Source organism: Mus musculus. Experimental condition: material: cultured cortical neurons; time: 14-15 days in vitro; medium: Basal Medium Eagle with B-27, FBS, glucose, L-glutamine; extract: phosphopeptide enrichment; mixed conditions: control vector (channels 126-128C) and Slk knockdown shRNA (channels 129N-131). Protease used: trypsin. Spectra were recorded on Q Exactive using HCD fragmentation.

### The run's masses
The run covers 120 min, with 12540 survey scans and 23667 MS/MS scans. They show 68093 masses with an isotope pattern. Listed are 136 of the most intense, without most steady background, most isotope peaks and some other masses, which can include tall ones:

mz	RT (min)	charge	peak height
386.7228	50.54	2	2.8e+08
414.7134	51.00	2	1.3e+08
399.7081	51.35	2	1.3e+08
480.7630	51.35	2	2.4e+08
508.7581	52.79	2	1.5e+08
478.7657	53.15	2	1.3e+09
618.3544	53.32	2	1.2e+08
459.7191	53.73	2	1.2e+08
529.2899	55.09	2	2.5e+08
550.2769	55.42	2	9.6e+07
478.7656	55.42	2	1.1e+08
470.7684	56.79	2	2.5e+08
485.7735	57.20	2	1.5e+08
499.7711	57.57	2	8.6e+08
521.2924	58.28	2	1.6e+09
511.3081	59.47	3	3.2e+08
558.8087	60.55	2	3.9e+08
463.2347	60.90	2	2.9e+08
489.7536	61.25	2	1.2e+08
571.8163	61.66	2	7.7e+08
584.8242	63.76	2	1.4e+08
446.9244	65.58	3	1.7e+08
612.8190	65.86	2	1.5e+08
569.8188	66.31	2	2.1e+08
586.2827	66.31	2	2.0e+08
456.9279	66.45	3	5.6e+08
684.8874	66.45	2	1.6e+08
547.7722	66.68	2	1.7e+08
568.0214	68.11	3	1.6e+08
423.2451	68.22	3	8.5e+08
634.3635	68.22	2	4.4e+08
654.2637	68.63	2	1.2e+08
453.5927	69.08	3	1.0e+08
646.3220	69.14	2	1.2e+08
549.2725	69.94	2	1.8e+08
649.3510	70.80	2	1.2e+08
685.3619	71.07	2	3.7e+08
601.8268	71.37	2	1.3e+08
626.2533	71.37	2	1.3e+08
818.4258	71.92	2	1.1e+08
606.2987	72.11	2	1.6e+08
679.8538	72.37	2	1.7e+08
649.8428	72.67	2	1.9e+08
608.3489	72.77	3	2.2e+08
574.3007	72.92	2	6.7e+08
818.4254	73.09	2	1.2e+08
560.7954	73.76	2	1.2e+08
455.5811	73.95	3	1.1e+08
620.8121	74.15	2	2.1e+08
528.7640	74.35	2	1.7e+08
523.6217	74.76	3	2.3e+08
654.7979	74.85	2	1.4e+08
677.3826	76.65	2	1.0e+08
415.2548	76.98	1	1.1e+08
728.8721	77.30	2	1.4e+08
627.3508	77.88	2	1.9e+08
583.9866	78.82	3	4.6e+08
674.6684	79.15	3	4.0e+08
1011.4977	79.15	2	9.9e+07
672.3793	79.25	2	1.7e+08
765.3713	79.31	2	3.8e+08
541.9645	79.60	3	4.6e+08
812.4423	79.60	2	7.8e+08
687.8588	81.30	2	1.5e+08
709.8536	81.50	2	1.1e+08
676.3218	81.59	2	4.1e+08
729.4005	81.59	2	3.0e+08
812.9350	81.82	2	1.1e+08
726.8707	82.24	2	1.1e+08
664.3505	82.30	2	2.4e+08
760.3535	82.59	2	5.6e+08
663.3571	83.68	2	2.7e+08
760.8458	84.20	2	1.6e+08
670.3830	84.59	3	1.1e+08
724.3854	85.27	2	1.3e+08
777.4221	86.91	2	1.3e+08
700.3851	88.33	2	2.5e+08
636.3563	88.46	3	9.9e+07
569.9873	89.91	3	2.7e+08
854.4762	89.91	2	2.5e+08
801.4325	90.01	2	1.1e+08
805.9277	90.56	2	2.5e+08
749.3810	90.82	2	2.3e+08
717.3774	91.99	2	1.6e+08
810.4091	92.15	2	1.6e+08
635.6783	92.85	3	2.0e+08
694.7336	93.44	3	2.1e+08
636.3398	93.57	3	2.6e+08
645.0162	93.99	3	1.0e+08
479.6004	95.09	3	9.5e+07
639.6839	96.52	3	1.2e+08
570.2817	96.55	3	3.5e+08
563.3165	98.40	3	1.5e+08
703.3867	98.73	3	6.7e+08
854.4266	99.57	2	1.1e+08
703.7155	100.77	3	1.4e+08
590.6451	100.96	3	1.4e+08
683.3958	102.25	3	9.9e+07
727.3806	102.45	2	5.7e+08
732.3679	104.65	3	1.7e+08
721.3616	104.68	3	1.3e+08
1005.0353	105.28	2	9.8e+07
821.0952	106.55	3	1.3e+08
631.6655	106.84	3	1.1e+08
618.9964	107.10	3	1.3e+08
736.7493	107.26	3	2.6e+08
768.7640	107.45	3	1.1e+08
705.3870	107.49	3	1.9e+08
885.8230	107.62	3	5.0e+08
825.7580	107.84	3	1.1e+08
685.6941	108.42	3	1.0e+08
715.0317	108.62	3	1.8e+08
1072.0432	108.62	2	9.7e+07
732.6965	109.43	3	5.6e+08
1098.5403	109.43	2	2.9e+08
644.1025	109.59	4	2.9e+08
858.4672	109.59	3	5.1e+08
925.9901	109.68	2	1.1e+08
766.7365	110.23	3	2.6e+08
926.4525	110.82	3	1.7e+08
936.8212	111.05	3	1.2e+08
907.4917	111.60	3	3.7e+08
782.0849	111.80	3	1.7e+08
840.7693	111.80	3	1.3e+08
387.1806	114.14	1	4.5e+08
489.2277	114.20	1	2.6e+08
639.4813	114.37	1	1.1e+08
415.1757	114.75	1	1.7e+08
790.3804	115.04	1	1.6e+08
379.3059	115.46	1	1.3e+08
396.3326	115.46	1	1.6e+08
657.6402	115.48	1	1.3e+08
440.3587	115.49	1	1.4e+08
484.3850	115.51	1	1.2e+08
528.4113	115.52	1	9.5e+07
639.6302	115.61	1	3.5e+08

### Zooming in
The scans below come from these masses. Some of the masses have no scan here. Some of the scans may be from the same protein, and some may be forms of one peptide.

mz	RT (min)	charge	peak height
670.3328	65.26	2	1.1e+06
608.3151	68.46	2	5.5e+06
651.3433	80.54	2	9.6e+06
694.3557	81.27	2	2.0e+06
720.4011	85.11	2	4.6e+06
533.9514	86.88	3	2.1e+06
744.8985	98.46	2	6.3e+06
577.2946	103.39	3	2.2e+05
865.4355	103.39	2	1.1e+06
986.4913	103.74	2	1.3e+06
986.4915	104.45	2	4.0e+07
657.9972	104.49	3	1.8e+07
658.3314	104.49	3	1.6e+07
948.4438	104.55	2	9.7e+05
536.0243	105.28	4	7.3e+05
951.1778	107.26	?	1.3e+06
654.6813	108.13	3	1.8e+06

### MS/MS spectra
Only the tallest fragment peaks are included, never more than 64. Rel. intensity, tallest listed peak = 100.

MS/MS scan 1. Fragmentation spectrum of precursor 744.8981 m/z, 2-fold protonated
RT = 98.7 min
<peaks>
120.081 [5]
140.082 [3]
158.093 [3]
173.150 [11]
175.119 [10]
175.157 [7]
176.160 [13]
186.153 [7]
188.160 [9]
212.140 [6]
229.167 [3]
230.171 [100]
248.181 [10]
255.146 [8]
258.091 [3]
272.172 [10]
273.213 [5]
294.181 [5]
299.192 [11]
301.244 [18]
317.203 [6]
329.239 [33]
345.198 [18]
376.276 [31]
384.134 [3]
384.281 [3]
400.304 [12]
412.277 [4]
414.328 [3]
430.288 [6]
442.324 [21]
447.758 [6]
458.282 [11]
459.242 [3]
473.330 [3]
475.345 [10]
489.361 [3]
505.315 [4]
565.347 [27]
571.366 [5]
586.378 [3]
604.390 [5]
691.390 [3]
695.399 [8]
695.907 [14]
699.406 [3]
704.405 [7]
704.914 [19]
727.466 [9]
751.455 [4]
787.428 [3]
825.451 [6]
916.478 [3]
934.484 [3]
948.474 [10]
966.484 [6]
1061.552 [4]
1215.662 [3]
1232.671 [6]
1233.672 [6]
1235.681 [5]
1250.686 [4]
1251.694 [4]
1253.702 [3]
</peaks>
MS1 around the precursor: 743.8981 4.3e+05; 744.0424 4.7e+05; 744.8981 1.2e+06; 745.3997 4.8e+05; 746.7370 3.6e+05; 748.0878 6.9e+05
Labelled peaks: y1 = 376.276; y2 = 475.345; y3 = 604.390; y4 = 751.455; y3-18 = 586.378; b2-98 = 412.277; b5-98 = 787.428; b6-98 = 916.478; parent-98^2+ = 695.907; imm. F = 120.081; tag ion = 230.171
Proposed sequence: (+229.16)-S(+79.97)INNFEVK(+229.16)
Assignment confidence: high
Competing matches: none

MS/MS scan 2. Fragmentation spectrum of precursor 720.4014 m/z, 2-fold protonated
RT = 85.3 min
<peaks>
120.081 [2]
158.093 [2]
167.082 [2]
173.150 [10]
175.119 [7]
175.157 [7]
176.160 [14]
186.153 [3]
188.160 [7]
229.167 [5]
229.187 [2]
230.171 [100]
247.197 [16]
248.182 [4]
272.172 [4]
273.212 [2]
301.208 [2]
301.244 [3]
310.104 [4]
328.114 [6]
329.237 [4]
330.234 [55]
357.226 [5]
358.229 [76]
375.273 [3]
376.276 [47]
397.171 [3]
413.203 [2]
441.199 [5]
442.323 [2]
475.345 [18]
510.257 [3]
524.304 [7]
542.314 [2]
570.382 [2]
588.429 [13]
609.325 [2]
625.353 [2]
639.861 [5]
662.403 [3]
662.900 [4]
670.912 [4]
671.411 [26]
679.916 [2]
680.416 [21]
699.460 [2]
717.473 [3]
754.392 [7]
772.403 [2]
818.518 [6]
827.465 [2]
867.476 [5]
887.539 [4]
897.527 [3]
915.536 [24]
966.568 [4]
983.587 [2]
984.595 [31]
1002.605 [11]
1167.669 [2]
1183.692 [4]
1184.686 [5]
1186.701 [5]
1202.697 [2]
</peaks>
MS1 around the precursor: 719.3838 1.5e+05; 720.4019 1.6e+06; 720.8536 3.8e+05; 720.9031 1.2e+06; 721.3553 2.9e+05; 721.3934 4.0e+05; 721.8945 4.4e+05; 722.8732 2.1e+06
Labelled peaks: y1 = 376.276; y2 = 475.345; y3 = 588.429; y4 = 717.473; y5 = 818.518; b1 = 358.229; y4-18 = 699.460; y6-98 = 887.539; y7-98 = 984.595; b3-98 = 524.304; b4-98 = 625.353; b5-98 = 754.392; b6-98 = 867.476; a1 = 330.234; parent-98^2+ = 671.411; tag ion = 230.171
Proposed sequence: (+229.16)-QPS(+79.97)TELVK(+229.16)
Assignment confidence: moderate
Competing matches: (+229.16)-QPST(+79.97)ELVK(+229.16) (very low)
These differ only in where the modification sits.

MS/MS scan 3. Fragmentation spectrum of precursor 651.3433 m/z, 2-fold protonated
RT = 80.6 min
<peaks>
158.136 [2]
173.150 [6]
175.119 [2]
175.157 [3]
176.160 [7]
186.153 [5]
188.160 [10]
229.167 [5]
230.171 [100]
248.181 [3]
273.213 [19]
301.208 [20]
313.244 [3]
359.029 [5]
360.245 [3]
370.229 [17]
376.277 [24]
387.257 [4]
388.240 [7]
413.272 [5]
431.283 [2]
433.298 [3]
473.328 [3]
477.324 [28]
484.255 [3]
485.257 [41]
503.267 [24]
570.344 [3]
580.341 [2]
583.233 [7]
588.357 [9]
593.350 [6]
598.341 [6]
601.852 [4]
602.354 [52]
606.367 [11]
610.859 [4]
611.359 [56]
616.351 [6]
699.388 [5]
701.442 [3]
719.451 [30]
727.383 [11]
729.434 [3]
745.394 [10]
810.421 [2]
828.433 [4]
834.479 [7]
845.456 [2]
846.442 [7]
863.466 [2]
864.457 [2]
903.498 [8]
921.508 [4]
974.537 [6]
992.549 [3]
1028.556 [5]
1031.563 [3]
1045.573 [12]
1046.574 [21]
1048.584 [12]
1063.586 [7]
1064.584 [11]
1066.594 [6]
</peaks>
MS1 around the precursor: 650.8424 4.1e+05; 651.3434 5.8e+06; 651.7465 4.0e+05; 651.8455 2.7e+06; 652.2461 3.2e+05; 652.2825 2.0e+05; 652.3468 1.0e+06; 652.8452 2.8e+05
Labelled peaks: y1 = 376.277; y2 = 477.324; y3 = 606.367; y4 = 719.451; y5 = 834.479; b1 = 301.208; b3 = 583.233; y3-18 = 588.357; y4-18 = 701.442; y6-98 = 903.498; b2-98 = 370.229; b3-98 = 485.257; b4-98 = 598.341; b5-98 = 727.383; b6-98 = 828.433; a1 = 273.213; parent-98^2+ = 602.354; tag ion = 230.171
Proposed sequence: (+229.16)-AS(+79.97)DLETK(+229.16)
Assignment confidence: very high
Competing matches: none

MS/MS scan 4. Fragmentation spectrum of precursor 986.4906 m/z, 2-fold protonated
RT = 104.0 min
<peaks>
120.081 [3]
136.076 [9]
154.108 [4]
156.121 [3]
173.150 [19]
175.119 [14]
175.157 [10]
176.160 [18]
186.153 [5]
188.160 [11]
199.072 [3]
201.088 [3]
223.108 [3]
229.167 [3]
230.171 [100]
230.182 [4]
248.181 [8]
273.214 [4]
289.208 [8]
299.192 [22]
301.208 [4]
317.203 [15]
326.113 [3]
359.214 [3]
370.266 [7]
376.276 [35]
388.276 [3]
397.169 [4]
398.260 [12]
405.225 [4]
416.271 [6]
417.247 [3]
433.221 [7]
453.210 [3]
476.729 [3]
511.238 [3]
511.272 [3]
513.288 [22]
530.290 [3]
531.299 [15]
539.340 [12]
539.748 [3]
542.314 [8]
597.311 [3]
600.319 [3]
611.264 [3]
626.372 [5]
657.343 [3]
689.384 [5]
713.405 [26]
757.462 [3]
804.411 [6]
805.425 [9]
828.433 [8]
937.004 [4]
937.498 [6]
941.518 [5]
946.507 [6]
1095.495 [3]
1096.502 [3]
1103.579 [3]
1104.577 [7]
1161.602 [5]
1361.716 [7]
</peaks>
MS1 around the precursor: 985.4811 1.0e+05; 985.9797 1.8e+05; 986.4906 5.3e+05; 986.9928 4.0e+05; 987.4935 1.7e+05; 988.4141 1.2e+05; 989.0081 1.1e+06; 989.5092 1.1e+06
Labelled peaks: y1 = 376.276; y2 = 539.340; y3 = 626.372; y4 = 713.405; y5 = 828.433; y6 = 941.518; y7 = 1104.577; y10 = 1361.716; b1 = 397.169; b3 = 611.264; b2-98 = 398.260; b3-98 = 513.288; b4-98 = 600.319; b5-98 = 657.343; b9-98 = 1161.602; parent-98^2+ = 937.498; imm. Y = 136.076; tag ion = 230.171
Proposed sequence: (+229.16)-S(+79.97)VDSGIYLDSSYK(+229.16)
Assignment confidence: high
Competing matches: none

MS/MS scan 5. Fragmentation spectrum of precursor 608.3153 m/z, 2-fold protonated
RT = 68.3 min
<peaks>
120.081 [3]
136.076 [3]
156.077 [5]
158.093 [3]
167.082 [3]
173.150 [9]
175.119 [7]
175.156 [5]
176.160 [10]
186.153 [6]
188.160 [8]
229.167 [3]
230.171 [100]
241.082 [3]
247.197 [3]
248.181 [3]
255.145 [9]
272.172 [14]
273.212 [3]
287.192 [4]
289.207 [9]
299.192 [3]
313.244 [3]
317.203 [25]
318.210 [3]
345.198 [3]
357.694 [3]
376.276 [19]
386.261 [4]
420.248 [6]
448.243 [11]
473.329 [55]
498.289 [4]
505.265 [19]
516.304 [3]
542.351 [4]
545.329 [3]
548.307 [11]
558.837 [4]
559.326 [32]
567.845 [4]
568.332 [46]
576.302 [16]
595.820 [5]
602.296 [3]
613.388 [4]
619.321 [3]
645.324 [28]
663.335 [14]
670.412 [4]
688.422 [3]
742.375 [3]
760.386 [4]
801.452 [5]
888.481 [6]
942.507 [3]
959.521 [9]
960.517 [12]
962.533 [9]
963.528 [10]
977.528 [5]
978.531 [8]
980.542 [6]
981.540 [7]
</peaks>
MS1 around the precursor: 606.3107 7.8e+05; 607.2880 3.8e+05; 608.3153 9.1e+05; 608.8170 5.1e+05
Labelled peaks: y1 = 376.276; y2 = 473.329; b1 = 317.203; b2 = 448.243; b3 = 505.265; b4 = 576.302; y3-98 = 542.351; y4-98 = 613.388; y5-98 = 670.412; y6-98 = 801.452; b5-98 = 645.324; b6-98 = 742.375; a1 = 289.207; a2 = 420.248; a4 = 548.307; parent-98^2+ = 559.326; tag ion = 230.171
Proposed sequence: (+229.16)-SMGAS(+79.97)PK(+229.16)
Assignment confidence: very high
Competing matches: none

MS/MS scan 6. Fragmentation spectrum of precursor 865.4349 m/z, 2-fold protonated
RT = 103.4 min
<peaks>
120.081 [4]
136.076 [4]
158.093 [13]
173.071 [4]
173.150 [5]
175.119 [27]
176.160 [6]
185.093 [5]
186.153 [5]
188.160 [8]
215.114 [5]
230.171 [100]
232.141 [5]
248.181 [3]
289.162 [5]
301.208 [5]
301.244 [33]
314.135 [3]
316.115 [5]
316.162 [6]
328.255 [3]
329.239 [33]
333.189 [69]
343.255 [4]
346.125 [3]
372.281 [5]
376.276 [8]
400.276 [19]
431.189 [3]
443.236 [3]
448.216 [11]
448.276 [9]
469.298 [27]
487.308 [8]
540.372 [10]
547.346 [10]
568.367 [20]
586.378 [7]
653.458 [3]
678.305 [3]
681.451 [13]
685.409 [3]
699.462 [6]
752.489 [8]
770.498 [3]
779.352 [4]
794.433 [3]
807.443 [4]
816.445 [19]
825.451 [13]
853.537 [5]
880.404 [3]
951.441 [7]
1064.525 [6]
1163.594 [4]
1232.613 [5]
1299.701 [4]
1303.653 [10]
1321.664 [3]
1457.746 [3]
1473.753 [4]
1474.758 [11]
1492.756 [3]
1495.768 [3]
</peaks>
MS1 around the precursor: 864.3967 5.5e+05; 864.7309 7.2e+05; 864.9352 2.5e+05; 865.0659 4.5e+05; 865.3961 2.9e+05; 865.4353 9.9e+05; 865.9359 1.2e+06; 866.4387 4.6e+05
Labelled peaks: y1 = 175.119; y2 = 232.141; y3 = 333.189; y4 = 448.216; y6 = 678.305; y7 = 779.352; y8 = 880.404; y9 = 951.441; y10 = 1064.525; y11 = 1163.594; b1 = 329.239; b2 = 400.276; y1-17 = 158.093; y2-17 = 215.114; y3-17 = 316.162; y4-17 = 431.189; y12-98 = 1232.613; y13-98 = 1303.653; b3-98 = 469.298; b4-98 = 568.367; b5-98 = 681.451; b6-98 = 752.489; b7-98 = 853.537; b11-98 = 1299.701; a1 = 301.244; a2 = 372.281; parent-98^2+ = 816.445; TED internal = 346.125; tag ion = 230.171
Proposed sequence: (+229.16)-VAS(+79.97)VLATTTEDTGR
Assignment confidence: very high
Competing matches: none

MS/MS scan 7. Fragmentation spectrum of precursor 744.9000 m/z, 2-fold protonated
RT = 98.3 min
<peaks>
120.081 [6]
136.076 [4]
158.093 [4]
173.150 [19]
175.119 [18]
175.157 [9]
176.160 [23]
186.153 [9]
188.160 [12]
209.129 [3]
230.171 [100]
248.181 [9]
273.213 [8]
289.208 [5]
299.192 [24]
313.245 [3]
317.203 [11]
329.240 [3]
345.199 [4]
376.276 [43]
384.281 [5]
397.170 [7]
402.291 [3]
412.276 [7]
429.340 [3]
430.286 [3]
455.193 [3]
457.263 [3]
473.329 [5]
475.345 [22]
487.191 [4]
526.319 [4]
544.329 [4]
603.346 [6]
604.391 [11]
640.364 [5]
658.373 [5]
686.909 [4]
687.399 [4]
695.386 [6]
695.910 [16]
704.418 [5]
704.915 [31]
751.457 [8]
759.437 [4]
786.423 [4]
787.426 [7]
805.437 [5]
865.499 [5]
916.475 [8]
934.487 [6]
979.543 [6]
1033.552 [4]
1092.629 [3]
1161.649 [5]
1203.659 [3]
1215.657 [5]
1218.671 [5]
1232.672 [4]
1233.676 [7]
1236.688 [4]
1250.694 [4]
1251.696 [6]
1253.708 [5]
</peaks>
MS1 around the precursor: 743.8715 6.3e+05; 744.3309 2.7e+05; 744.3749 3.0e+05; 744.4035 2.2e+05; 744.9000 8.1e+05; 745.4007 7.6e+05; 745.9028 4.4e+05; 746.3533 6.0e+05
The same precursor as scan 1 and at about the same time. The peaks in common include scan 1's y1, y2, y3 and y4.
Labelled peaks: y1 = 376.276; y2 = 475.345; y3 = 604.391; y4 = 751.457; y5 = 865.499; y6 = 979.543; y7 = 1092.629; b1 = 397.170; b2-98 = 412.276; b3-98 = 526.319; b4-98 = 640.364; b5-98 = 787.426; b6-98 = 916.475; parent-98^2+ = 695.910; imm. F = 120.081; tag ion = 230.171
Proposed sequence: (+229.16)-S(+79.97)INNFEVK(+229.16)
Assignment confidence: very high
Competing matches: none

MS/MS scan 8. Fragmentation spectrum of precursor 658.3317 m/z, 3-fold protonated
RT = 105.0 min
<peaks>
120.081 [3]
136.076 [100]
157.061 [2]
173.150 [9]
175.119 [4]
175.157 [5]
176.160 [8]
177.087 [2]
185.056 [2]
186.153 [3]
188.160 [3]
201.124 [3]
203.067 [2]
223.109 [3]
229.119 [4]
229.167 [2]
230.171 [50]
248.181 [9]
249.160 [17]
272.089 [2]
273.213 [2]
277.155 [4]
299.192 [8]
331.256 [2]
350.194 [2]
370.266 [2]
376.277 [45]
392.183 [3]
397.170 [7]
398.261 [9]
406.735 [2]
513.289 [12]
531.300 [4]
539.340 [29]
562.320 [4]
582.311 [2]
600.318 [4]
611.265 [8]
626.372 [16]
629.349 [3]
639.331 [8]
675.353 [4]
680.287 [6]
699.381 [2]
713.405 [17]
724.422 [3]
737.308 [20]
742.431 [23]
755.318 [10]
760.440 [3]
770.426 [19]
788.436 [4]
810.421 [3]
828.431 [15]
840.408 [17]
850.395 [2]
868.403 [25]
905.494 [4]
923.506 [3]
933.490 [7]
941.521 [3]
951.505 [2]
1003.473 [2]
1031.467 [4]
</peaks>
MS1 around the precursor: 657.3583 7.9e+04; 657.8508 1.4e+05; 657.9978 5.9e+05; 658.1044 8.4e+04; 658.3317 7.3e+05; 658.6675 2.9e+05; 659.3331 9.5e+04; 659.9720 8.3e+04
Labelled peaks: y1 = 376.277; y2 = 539.340; y3 = 626.372; y4 = 713.405; y5 = 828.431; y6 = 941.521; b1 = 397.170; b3 = 611.265; b5 = 755.318; b6 = 868.403; b7 = 1031.467; y5-18 = 810.421; y6-18 = 923.506; b2-98 = 398.261; b3-98 = 513.289; b4-98 = 600.318; b4-18 = 680.287; b5-18 = 737.308; b6-98 = 770.426; b6-18 = 850.395; b7-98 = 933.490; a6 = 840.408; a7 = 1003.473; DS-18 internal = 185.056; LD-28 internal = 201.124; DS internal = 203.067; LD internal = 229.119; IY-28 internal = 249.160; IY internal = 277.155; YLD internal = 392.183; imm. Y = 136.076; tag ion = 230.171
Proposed sequence: (+229.16)-S(+79.97)VDSGIYLDSSYK(+229.16) isolated at M+1
Assignment confidence: very high
Competing matches: none

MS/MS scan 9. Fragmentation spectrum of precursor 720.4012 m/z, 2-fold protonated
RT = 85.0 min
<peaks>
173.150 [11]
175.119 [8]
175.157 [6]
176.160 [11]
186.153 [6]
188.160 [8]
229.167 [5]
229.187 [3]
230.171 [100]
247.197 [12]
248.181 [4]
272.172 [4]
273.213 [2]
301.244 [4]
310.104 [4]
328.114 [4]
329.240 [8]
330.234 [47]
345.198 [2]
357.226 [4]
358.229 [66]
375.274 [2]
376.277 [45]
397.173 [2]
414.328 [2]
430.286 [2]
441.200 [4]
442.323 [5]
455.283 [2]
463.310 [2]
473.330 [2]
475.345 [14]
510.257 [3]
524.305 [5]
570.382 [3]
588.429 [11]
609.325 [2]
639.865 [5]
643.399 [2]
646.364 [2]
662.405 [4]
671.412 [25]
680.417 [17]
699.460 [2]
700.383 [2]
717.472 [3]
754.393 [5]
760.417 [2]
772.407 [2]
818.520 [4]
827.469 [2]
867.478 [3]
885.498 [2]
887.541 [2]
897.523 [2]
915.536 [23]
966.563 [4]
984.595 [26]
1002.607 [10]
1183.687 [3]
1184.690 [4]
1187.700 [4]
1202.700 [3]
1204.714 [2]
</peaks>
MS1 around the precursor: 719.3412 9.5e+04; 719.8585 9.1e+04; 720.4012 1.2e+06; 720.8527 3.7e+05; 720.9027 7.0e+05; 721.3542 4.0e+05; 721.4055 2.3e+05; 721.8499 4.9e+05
Labelled peaks: y1 = 376.277; y2 = 475.345; y3 = 588.429; y4 = 717.472; y5 = 818.520; b1 = 358.229; b2 = 455.283; y4-18 = 699.460; y6-98 = 887.541; y7-98 = 984.595; b3-98 = 524.305; b5-98 = 754.393; b6-98 = 867.478; a1 = 330.234; parent-98^2+ = 671.412; tag ion = 230.171
Proposed sequence: (+229.16)-QPS(+79.97)TELVK(+229.16)
Assignment confidence: very high
Competing matches: none

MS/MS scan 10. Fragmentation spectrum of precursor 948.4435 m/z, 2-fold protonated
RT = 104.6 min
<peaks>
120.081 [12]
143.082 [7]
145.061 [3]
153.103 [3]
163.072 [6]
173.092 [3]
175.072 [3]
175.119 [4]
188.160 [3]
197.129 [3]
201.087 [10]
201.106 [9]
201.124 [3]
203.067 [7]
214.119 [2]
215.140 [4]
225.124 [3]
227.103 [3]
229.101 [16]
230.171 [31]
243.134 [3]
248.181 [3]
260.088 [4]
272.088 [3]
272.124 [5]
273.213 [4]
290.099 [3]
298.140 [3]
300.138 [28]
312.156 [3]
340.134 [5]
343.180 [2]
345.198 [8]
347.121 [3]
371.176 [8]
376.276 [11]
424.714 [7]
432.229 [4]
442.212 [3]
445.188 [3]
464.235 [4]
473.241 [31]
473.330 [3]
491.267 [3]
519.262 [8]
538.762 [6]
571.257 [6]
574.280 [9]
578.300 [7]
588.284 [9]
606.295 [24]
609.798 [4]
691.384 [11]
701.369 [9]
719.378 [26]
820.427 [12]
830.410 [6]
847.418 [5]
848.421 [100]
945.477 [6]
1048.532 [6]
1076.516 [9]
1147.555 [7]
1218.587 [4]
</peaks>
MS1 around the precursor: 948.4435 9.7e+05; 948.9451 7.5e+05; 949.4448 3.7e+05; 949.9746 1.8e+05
Labelled peaks: y2 = 163.072; b1 = 345.198; b2 = 432.229; b3 = 519.262; b4 = 606.295; b5 = 719.378; b6 = 848.421; b7 = 945.477; b8 = 1076.516; b9 = 1147.555; b10 = 1218.587; y2-18 = 145.061; y3-18 = 260.088; y4-18 = 347.121; b4-18 = 588.284; b5-18 = 701.369; b6-18 = 830.410; a3 = 491.267; a4 = 578.300; a5 = 691.384; a6 = 820.427; AA internal = 143.082; AE-28 internal = 173.092; SS internal = 175.072; AE internal = 201.087; PM-28 internal = 201.106; SL internal = 201.124; SD internal = 203.067; AAA internal = 214.119; LE-28 internal = 215.140; LE-18 internal = 225.124; EP internal = 227.103; PM internal = 229.101; LE internal = 243.134; SDS-18 internal = 272.088; AAE internal = 272.124; SDS internal = 290.099; PMA internal = 300.138; PMAA internal = 371.176; PMAAA internal = 442.212; PMAAAE internal = 571.257; tag ion = 230.171
Proposed sequence: (+229.16)-DSSSLEPMAAAELSDSG
Assignment confidence: very high
Competing matches: none

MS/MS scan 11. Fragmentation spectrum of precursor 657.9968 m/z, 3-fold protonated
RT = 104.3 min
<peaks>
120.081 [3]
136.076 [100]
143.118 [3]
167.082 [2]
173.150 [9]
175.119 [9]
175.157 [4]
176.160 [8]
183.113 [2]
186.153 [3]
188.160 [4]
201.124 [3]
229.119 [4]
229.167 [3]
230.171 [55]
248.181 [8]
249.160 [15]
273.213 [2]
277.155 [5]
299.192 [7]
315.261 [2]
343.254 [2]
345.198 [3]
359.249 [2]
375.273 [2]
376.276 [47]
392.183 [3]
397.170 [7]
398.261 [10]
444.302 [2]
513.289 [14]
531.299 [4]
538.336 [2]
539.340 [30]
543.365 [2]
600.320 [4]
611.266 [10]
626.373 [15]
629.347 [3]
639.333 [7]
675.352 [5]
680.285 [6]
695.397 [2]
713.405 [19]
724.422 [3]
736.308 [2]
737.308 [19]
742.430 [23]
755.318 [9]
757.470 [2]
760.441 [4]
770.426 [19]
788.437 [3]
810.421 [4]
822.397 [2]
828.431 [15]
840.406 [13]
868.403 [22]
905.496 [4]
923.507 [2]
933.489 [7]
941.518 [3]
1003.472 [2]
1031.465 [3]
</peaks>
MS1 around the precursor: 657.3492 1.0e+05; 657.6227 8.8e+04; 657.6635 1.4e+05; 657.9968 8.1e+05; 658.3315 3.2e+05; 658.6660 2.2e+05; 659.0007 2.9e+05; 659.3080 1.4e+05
The same neutral mass as scan 4, at another charge and at about the same time. The peaks in common include scan 4's b1, b3, y1, y2, y3, y4, y5 and y6.
Labelled peaks: y1 = 376.276; y2 = 539.340; y3 = 626.373; y4 = 713.405; y5 = 828.431; y6 = 941.518; b1 = 397.170; b3 = 611.266; b5 = 755.318; b6 = 868.403; b7 = 1031.465; y1-17 = 359.249; y4-18 = 695.397; y5-18 = 810.421; y6-18 = 923.507; b2-98 = 398.261; b3-98 = 513.289; b4-98 = 600.320; b4-18 = 680.285; b5-18 = 737.308; b6-98 = 770.426; b7-98 = 933.489; a6 = 840.406; a7 = 1003.472; LD-28 internal = 201.124; LD internal = 229.119; IY-28 internal = 249.160; IY internal = 277.155; YLD internal = 392.183; imm. Y = 136.076; tag ion = 230.171
Proposed sequence: (+229.16)-S(+79.97)VDSGIYLDSSYK(+229.16)
Assignment confidence: very high
Competing matches: none

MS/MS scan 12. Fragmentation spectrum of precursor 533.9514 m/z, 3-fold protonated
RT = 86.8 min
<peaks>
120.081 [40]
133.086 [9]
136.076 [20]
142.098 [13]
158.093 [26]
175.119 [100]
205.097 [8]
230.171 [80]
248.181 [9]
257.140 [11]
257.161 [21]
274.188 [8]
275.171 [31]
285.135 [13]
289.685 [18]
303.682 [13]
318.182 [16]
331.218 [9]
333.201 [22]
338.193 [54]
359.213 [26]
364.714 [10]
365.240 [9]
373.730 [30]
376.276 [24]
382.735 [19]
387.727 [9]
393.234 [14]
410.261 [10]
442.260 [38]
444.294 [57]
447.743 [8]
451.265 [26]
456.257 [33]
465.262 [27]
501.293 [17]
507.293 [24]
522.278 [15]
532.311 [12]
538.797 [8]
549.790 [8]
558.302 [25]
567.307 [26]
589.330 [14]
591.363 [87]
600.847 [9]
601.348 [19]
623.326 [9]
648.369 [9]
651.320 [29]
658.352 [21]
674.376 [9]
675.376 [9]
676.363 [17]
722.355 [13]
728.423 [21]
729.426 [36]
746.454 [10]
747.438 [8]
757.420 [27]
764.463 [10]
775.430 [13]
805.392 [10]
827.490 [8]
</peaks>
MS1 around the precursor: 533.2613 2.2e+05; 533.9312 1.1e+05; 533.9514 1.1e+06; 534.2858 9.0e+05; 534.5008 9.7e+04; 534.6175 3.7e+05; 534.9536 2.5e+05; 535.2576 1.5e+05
Labelled peaks: y1 = 175.119; y2 = 274.188; y4 = 444.294; y5 = 591.363; y6 = 728.423; y6^2+ = 364.714; y7 = 827.490; b1 = 393.234; b2^2+ = 275.171; b3^2+ = 303.682; y1-17 = 158.093; y2-17 = 257.161; b2-17 = 532.311; b3-17 = 589.330; b4-98 = 675.376; b4-98^2+ = 338.193; b5-98^2+ = 387.727; b6-98^2+ = 456.257; b8-98^2+ = 558.302; a1 = 365.240; parent-98^3+ = 501.293; FG internal = 205.097; HF-28 internal = 257.140; HF internal = 285.135; FGL internal = 318.182; imm. F = 120.081; imm. Y = 136.076; tag ion = 230.171
Proposed sequence: (+229.16)-YRGS(+79.97)VHFGLVR
Assignment confidence: very high
Competing matches: none

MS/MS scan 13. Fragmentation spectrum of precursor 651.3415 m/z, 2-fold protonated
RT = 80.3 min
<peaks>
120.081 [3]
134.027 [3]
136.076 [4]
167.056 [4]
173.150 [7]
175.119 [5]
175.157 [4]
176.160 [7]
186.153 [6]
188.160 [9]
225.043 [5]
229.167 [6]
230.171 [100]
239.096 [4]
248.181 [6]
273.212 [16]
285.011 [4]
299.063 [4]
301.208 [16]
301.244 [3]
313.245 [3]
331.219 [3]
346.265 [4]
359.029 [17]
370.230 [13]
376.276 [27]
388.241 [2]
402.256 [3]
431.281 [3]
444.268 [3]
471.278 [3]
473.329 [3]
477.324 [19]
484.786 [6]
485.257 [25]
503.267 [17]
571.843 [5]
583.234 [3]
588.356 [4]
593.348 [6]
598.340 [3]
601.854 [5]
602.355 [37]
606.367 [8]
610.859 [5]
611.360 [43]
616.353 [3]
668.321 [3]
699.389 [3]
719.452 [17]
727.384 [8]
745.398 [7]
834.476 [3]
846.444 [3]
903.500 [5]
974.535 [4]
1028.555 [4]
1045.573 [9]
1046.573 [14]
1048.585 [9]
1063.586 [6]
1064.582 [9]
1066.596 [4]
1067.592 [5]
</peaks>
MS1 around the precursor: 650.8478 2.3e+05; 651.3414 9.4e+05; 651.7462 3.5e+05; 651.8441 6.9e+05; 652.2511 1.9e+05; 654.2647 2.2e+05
The same precursor as scan 3 and at about the same time. Shared peaks include scan 3's b1, b3, y1, y2, y3, y4 and y5.
Labelled peaks: y1 = 376.276; y2 = 477.324; y3 = 606.367; y4 = 719.452; y5 = 834.476; b1 = 301.208; b3 = 583.234; y3-18 = 588.356; y6-98 = 903.500; b2-98 = 370.230; b3-98 = 485.257; b4-98 = 598.340; b5-98 = 727.384; a1 = 273.212; parent-98^2+ = 602.355; tag ion = 230.171
Proposed sequence: (+229.16)-AS(+79.97)DLETK(+229.16)
Assignment confidence: very high
Competing matches: none

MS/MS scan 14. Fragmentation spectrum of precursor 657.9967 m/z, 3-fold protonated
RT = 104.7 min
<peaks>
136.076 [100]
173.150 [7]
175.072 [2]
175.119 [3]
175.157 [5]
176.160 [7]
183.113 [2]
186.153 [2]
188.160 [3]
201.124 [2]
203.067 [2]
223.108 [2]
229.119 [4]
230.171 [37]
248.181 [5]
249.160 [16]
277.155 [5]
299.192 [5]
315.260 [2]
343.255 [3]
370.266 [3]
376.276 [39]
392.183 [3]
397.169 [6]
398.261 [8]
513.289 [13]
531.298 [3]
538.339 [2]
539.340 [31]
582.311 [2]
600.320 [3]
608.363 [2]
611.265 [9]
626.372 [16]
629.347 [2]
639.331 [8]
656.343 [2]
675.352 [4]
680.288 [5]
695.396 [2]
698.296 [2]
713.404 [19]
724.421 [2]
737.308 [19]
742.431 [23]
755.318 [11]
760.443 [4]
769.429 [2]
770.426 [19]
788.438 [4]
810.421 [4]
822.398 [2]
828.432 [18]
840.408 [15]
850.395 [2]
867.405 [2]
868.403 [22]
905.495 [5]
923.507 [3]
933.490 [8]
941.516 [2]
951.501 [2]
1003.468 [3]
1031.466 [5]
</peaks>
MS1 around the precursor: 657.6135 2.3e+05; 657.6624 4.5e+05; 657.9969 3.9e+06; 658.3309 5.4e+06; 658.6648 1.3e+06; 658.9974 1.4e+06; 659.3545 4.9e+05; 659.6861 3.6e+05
Same precursor as scan 11 and at about the same time. Shared peaks include scan 11's b6, b7, y1, y2, y3, y4, y5 and y6.
Labelled peaks: y1 = 376.276; y2 = 539.340; y3 = 626.372; y4 = 713.404; y5 = 828.432; y6 = 941.516; b1 = 397.169; b3 = 611.265; b4 = 698.296; b5 = 755.318; b6 = 868.403; b7 = 1031.466; y3-18 = 608.363; y4-18 = 695.396; y5-18 = 810.421; y6-18 = 923.507; b2-98 = 398.261; b3-98 = 513.289; b4-98 = 600.320; b4-18 = 680.288; b5-18 = 737.308; b6-98 = 770.426; b6-18 = 850.395; b7-98 = 933.490; a6 = 840.408; a7 = 1003.468; SS internal = 175.072; LD-28 internal = 201.124; DS internal = 203.067; LD internal = 229.119; IY-28 internal = 249.160; IY internal = 277.155; YLD internal = 392.183; imm. Y = 136.076; tag ion = 230.171
Proposed sequence: (+229.16)-S(+79.97)VDSGIYLDSSYK(+229.16)
Assignment confidence: very high
Competing matches: none

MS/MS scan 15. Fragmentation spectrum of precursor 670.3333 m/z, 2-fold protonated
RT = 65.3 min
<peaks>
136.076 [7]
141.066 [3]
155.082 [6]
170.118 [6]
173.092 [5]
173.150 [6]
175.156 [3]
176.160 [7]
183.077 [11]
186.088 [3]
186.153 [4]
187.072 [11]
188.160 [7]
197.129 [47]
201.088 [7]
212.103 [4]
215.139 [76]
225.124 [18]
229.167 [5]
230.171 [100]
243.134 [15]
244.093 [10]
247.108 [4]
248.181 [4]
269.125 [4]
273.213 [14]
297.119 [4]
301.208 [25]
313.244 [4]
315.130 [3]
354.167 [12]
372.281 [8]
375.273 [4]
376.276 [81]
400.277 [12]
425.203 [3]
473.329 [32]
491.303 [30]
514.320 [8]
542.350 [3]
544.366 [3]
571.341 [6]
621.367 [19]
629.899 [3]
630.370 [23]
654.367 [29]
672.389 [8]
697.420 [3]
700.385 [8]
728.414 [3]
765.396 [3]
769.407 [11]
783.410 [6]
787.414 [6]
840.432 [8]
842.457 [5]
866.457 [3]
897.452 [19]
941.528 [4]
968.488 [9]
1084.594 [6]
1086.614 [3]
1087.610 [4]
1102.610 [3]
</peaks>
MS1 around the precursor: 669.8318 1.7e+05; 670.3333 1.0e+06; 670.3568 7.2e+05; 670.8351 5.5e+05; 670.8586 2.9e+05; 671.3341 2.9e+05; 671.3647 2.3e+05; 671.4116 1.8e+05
Labelled peaks: none
Proposed sequence: not identified

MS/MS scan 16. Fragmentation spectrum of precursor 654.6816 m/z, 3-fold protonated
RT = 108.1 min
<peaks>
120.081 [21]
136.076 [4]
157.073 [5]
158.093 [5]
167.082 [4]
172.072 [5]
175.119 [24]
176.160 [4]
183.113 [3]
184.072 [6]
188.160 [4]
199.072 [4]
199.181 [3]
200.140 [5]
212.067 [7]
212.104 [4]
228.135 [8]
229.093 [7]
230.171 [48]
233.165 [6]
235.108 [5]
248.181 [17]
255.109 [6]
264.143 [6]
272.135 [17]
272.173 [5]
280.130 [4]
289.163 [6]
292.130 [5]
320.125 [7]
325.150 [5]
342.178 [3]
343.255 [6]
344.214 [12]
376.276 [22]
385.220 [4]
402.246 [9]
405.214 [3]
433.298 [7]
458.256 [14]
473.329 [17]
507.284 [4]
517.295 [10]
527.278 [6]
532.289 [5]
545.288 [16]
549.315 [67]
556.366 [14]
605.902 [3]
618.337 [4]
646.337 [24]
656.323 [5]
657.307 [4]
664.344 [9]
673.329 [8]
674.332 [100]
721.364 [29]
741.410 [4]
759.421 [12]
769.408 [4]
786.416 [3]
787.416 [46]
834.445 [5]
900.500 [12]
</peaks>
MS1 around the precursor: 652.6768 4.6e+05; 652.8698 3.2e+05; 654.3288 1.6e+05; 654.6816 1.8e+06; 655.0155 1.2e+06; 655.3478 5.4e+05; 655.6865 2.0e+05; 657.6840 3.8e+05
Labelled peaks: none
Proposed sequence: no confident match

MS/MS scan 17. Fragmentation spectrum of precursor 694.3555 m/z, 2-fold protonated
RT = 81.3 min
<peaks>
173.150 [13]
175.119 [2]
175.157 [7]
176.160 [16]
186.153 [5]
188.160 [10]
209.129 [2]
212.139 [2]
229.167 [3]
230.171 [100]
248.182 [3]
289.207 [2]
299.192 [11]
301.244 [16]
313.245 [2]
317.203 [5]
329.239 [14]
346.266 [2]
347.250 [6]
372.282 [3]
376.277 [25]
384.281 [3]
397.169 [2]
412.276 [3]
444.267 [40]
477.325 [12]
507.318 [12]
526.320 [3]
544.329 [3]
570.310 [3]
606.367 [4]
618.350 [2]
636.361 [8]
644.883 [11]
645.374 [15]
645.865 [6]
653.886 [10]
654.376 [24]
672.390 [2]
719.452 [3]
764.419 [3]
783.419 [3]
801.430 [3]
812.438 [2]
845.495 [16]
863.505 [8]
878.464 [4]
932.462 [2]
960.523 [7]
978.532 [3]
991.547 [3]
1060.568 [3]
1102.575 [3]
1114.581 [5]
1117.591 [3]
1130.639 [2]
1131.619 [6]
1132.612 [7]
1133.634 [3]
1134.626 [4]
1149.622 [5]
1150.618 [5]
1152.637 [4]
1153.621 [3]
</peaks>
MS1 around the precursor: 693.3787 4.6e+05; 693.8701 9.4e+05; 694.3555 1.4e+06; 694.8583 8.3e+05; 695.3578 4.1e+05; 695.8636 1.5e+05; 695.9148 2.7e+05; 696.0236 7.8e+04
Labelled peaks: y1 = 376.277; y2 = 507.318; y3 = 636.361; y4 = 764.419; y5 = 878.464; y6 = 991.547; b1 = 397.169; y3-18 = 618.350; b2-98 = 412.276; b3-98 = 526.320; b4-98 = 654.376; b5-98 = 783.419; parent-98^2+ = 645.374; tag ion = 230.171
Proposed sequence: (+229.16)-S(+79.97)LNQEMK(+229.16)
Assignment confidence: high
Competing matches: none

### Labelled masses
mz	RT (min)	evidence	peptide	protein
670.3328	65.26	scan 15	no label	-
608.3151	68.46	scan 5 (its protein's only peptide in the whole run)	(+229.16)-SMGAS(+79.97)PK(+229.16)	Hecw2 (rests on one peptide)
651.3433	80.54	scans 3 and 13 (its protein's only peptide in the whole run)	(+229.16)-AS(+79.97)DLETK(+229.16)	Coil (rests on one peptide)
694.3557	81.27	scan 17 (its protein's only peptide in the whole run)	(+229.16)-S(+79.97)LNQEMK(+229.16)	Frmd3 (rests on one peptide)
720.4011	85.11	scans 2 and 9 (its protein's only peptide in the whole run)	(+229.16)-QPS(+79.97)TELVK(+229.16)	Ddx10 (rests on one peptide)
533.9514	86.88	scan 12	(+229.16)-YRGS(+79.97)VHFGLVR	Ube2o
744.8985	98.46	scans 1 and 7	(+229.16)-S(+79.97)INNFEVK(+229.16)	Casp3
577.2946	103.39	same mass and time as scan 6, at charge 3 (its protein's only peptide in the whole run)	(+229.16)-VAS(+79.97)VLATTTEDTGR	Kdm4b (rests on one peptide)
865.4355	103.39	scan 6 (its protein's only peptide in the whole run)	(+229.16)-VAS(+79.97)VLATTTEDTGR	Kdm4b (rests on one peptide)
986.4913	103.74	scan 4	(+229.16)-S(+79.97)VDSGIYLDSSYK(+229.16)	Casp3
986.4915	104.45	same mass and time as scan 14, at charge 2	(+229.16)-S(+79.97)VDSGIYLDSSYK(+229.16)	Casp3
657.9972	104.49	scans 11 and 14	(+229.16)-S(+79.97)VDSGIYLDSSYK(+229.16)	Casp3
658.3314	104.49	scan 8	(+229.16)-S(+79.97)VDSGIYLDSSYK(+229.16) isolated at M+1	Casp3
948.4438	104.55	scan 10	(+229.16)-DSSSLEPMAAAELSDSG	Ube2o
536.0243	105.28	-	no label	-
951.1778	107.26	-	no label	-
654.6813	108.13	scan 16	no label	-

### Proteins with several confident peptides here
- Scans 1, 4, 7, 8, 11 and 14: 2 peptides of Caspase-3 (Casp3, P70677). These scans cover residues 12-19 and 26-38 of its 277 residues.
- Scans 10 and 12: 2 peptides of (E3-independent) E2 ubiquitin-conjugating enzyme UBE2O (Ube2o, Q6ZPJ3). These scans cover residues 65-75 and 1162-1178 of its 1288 residues.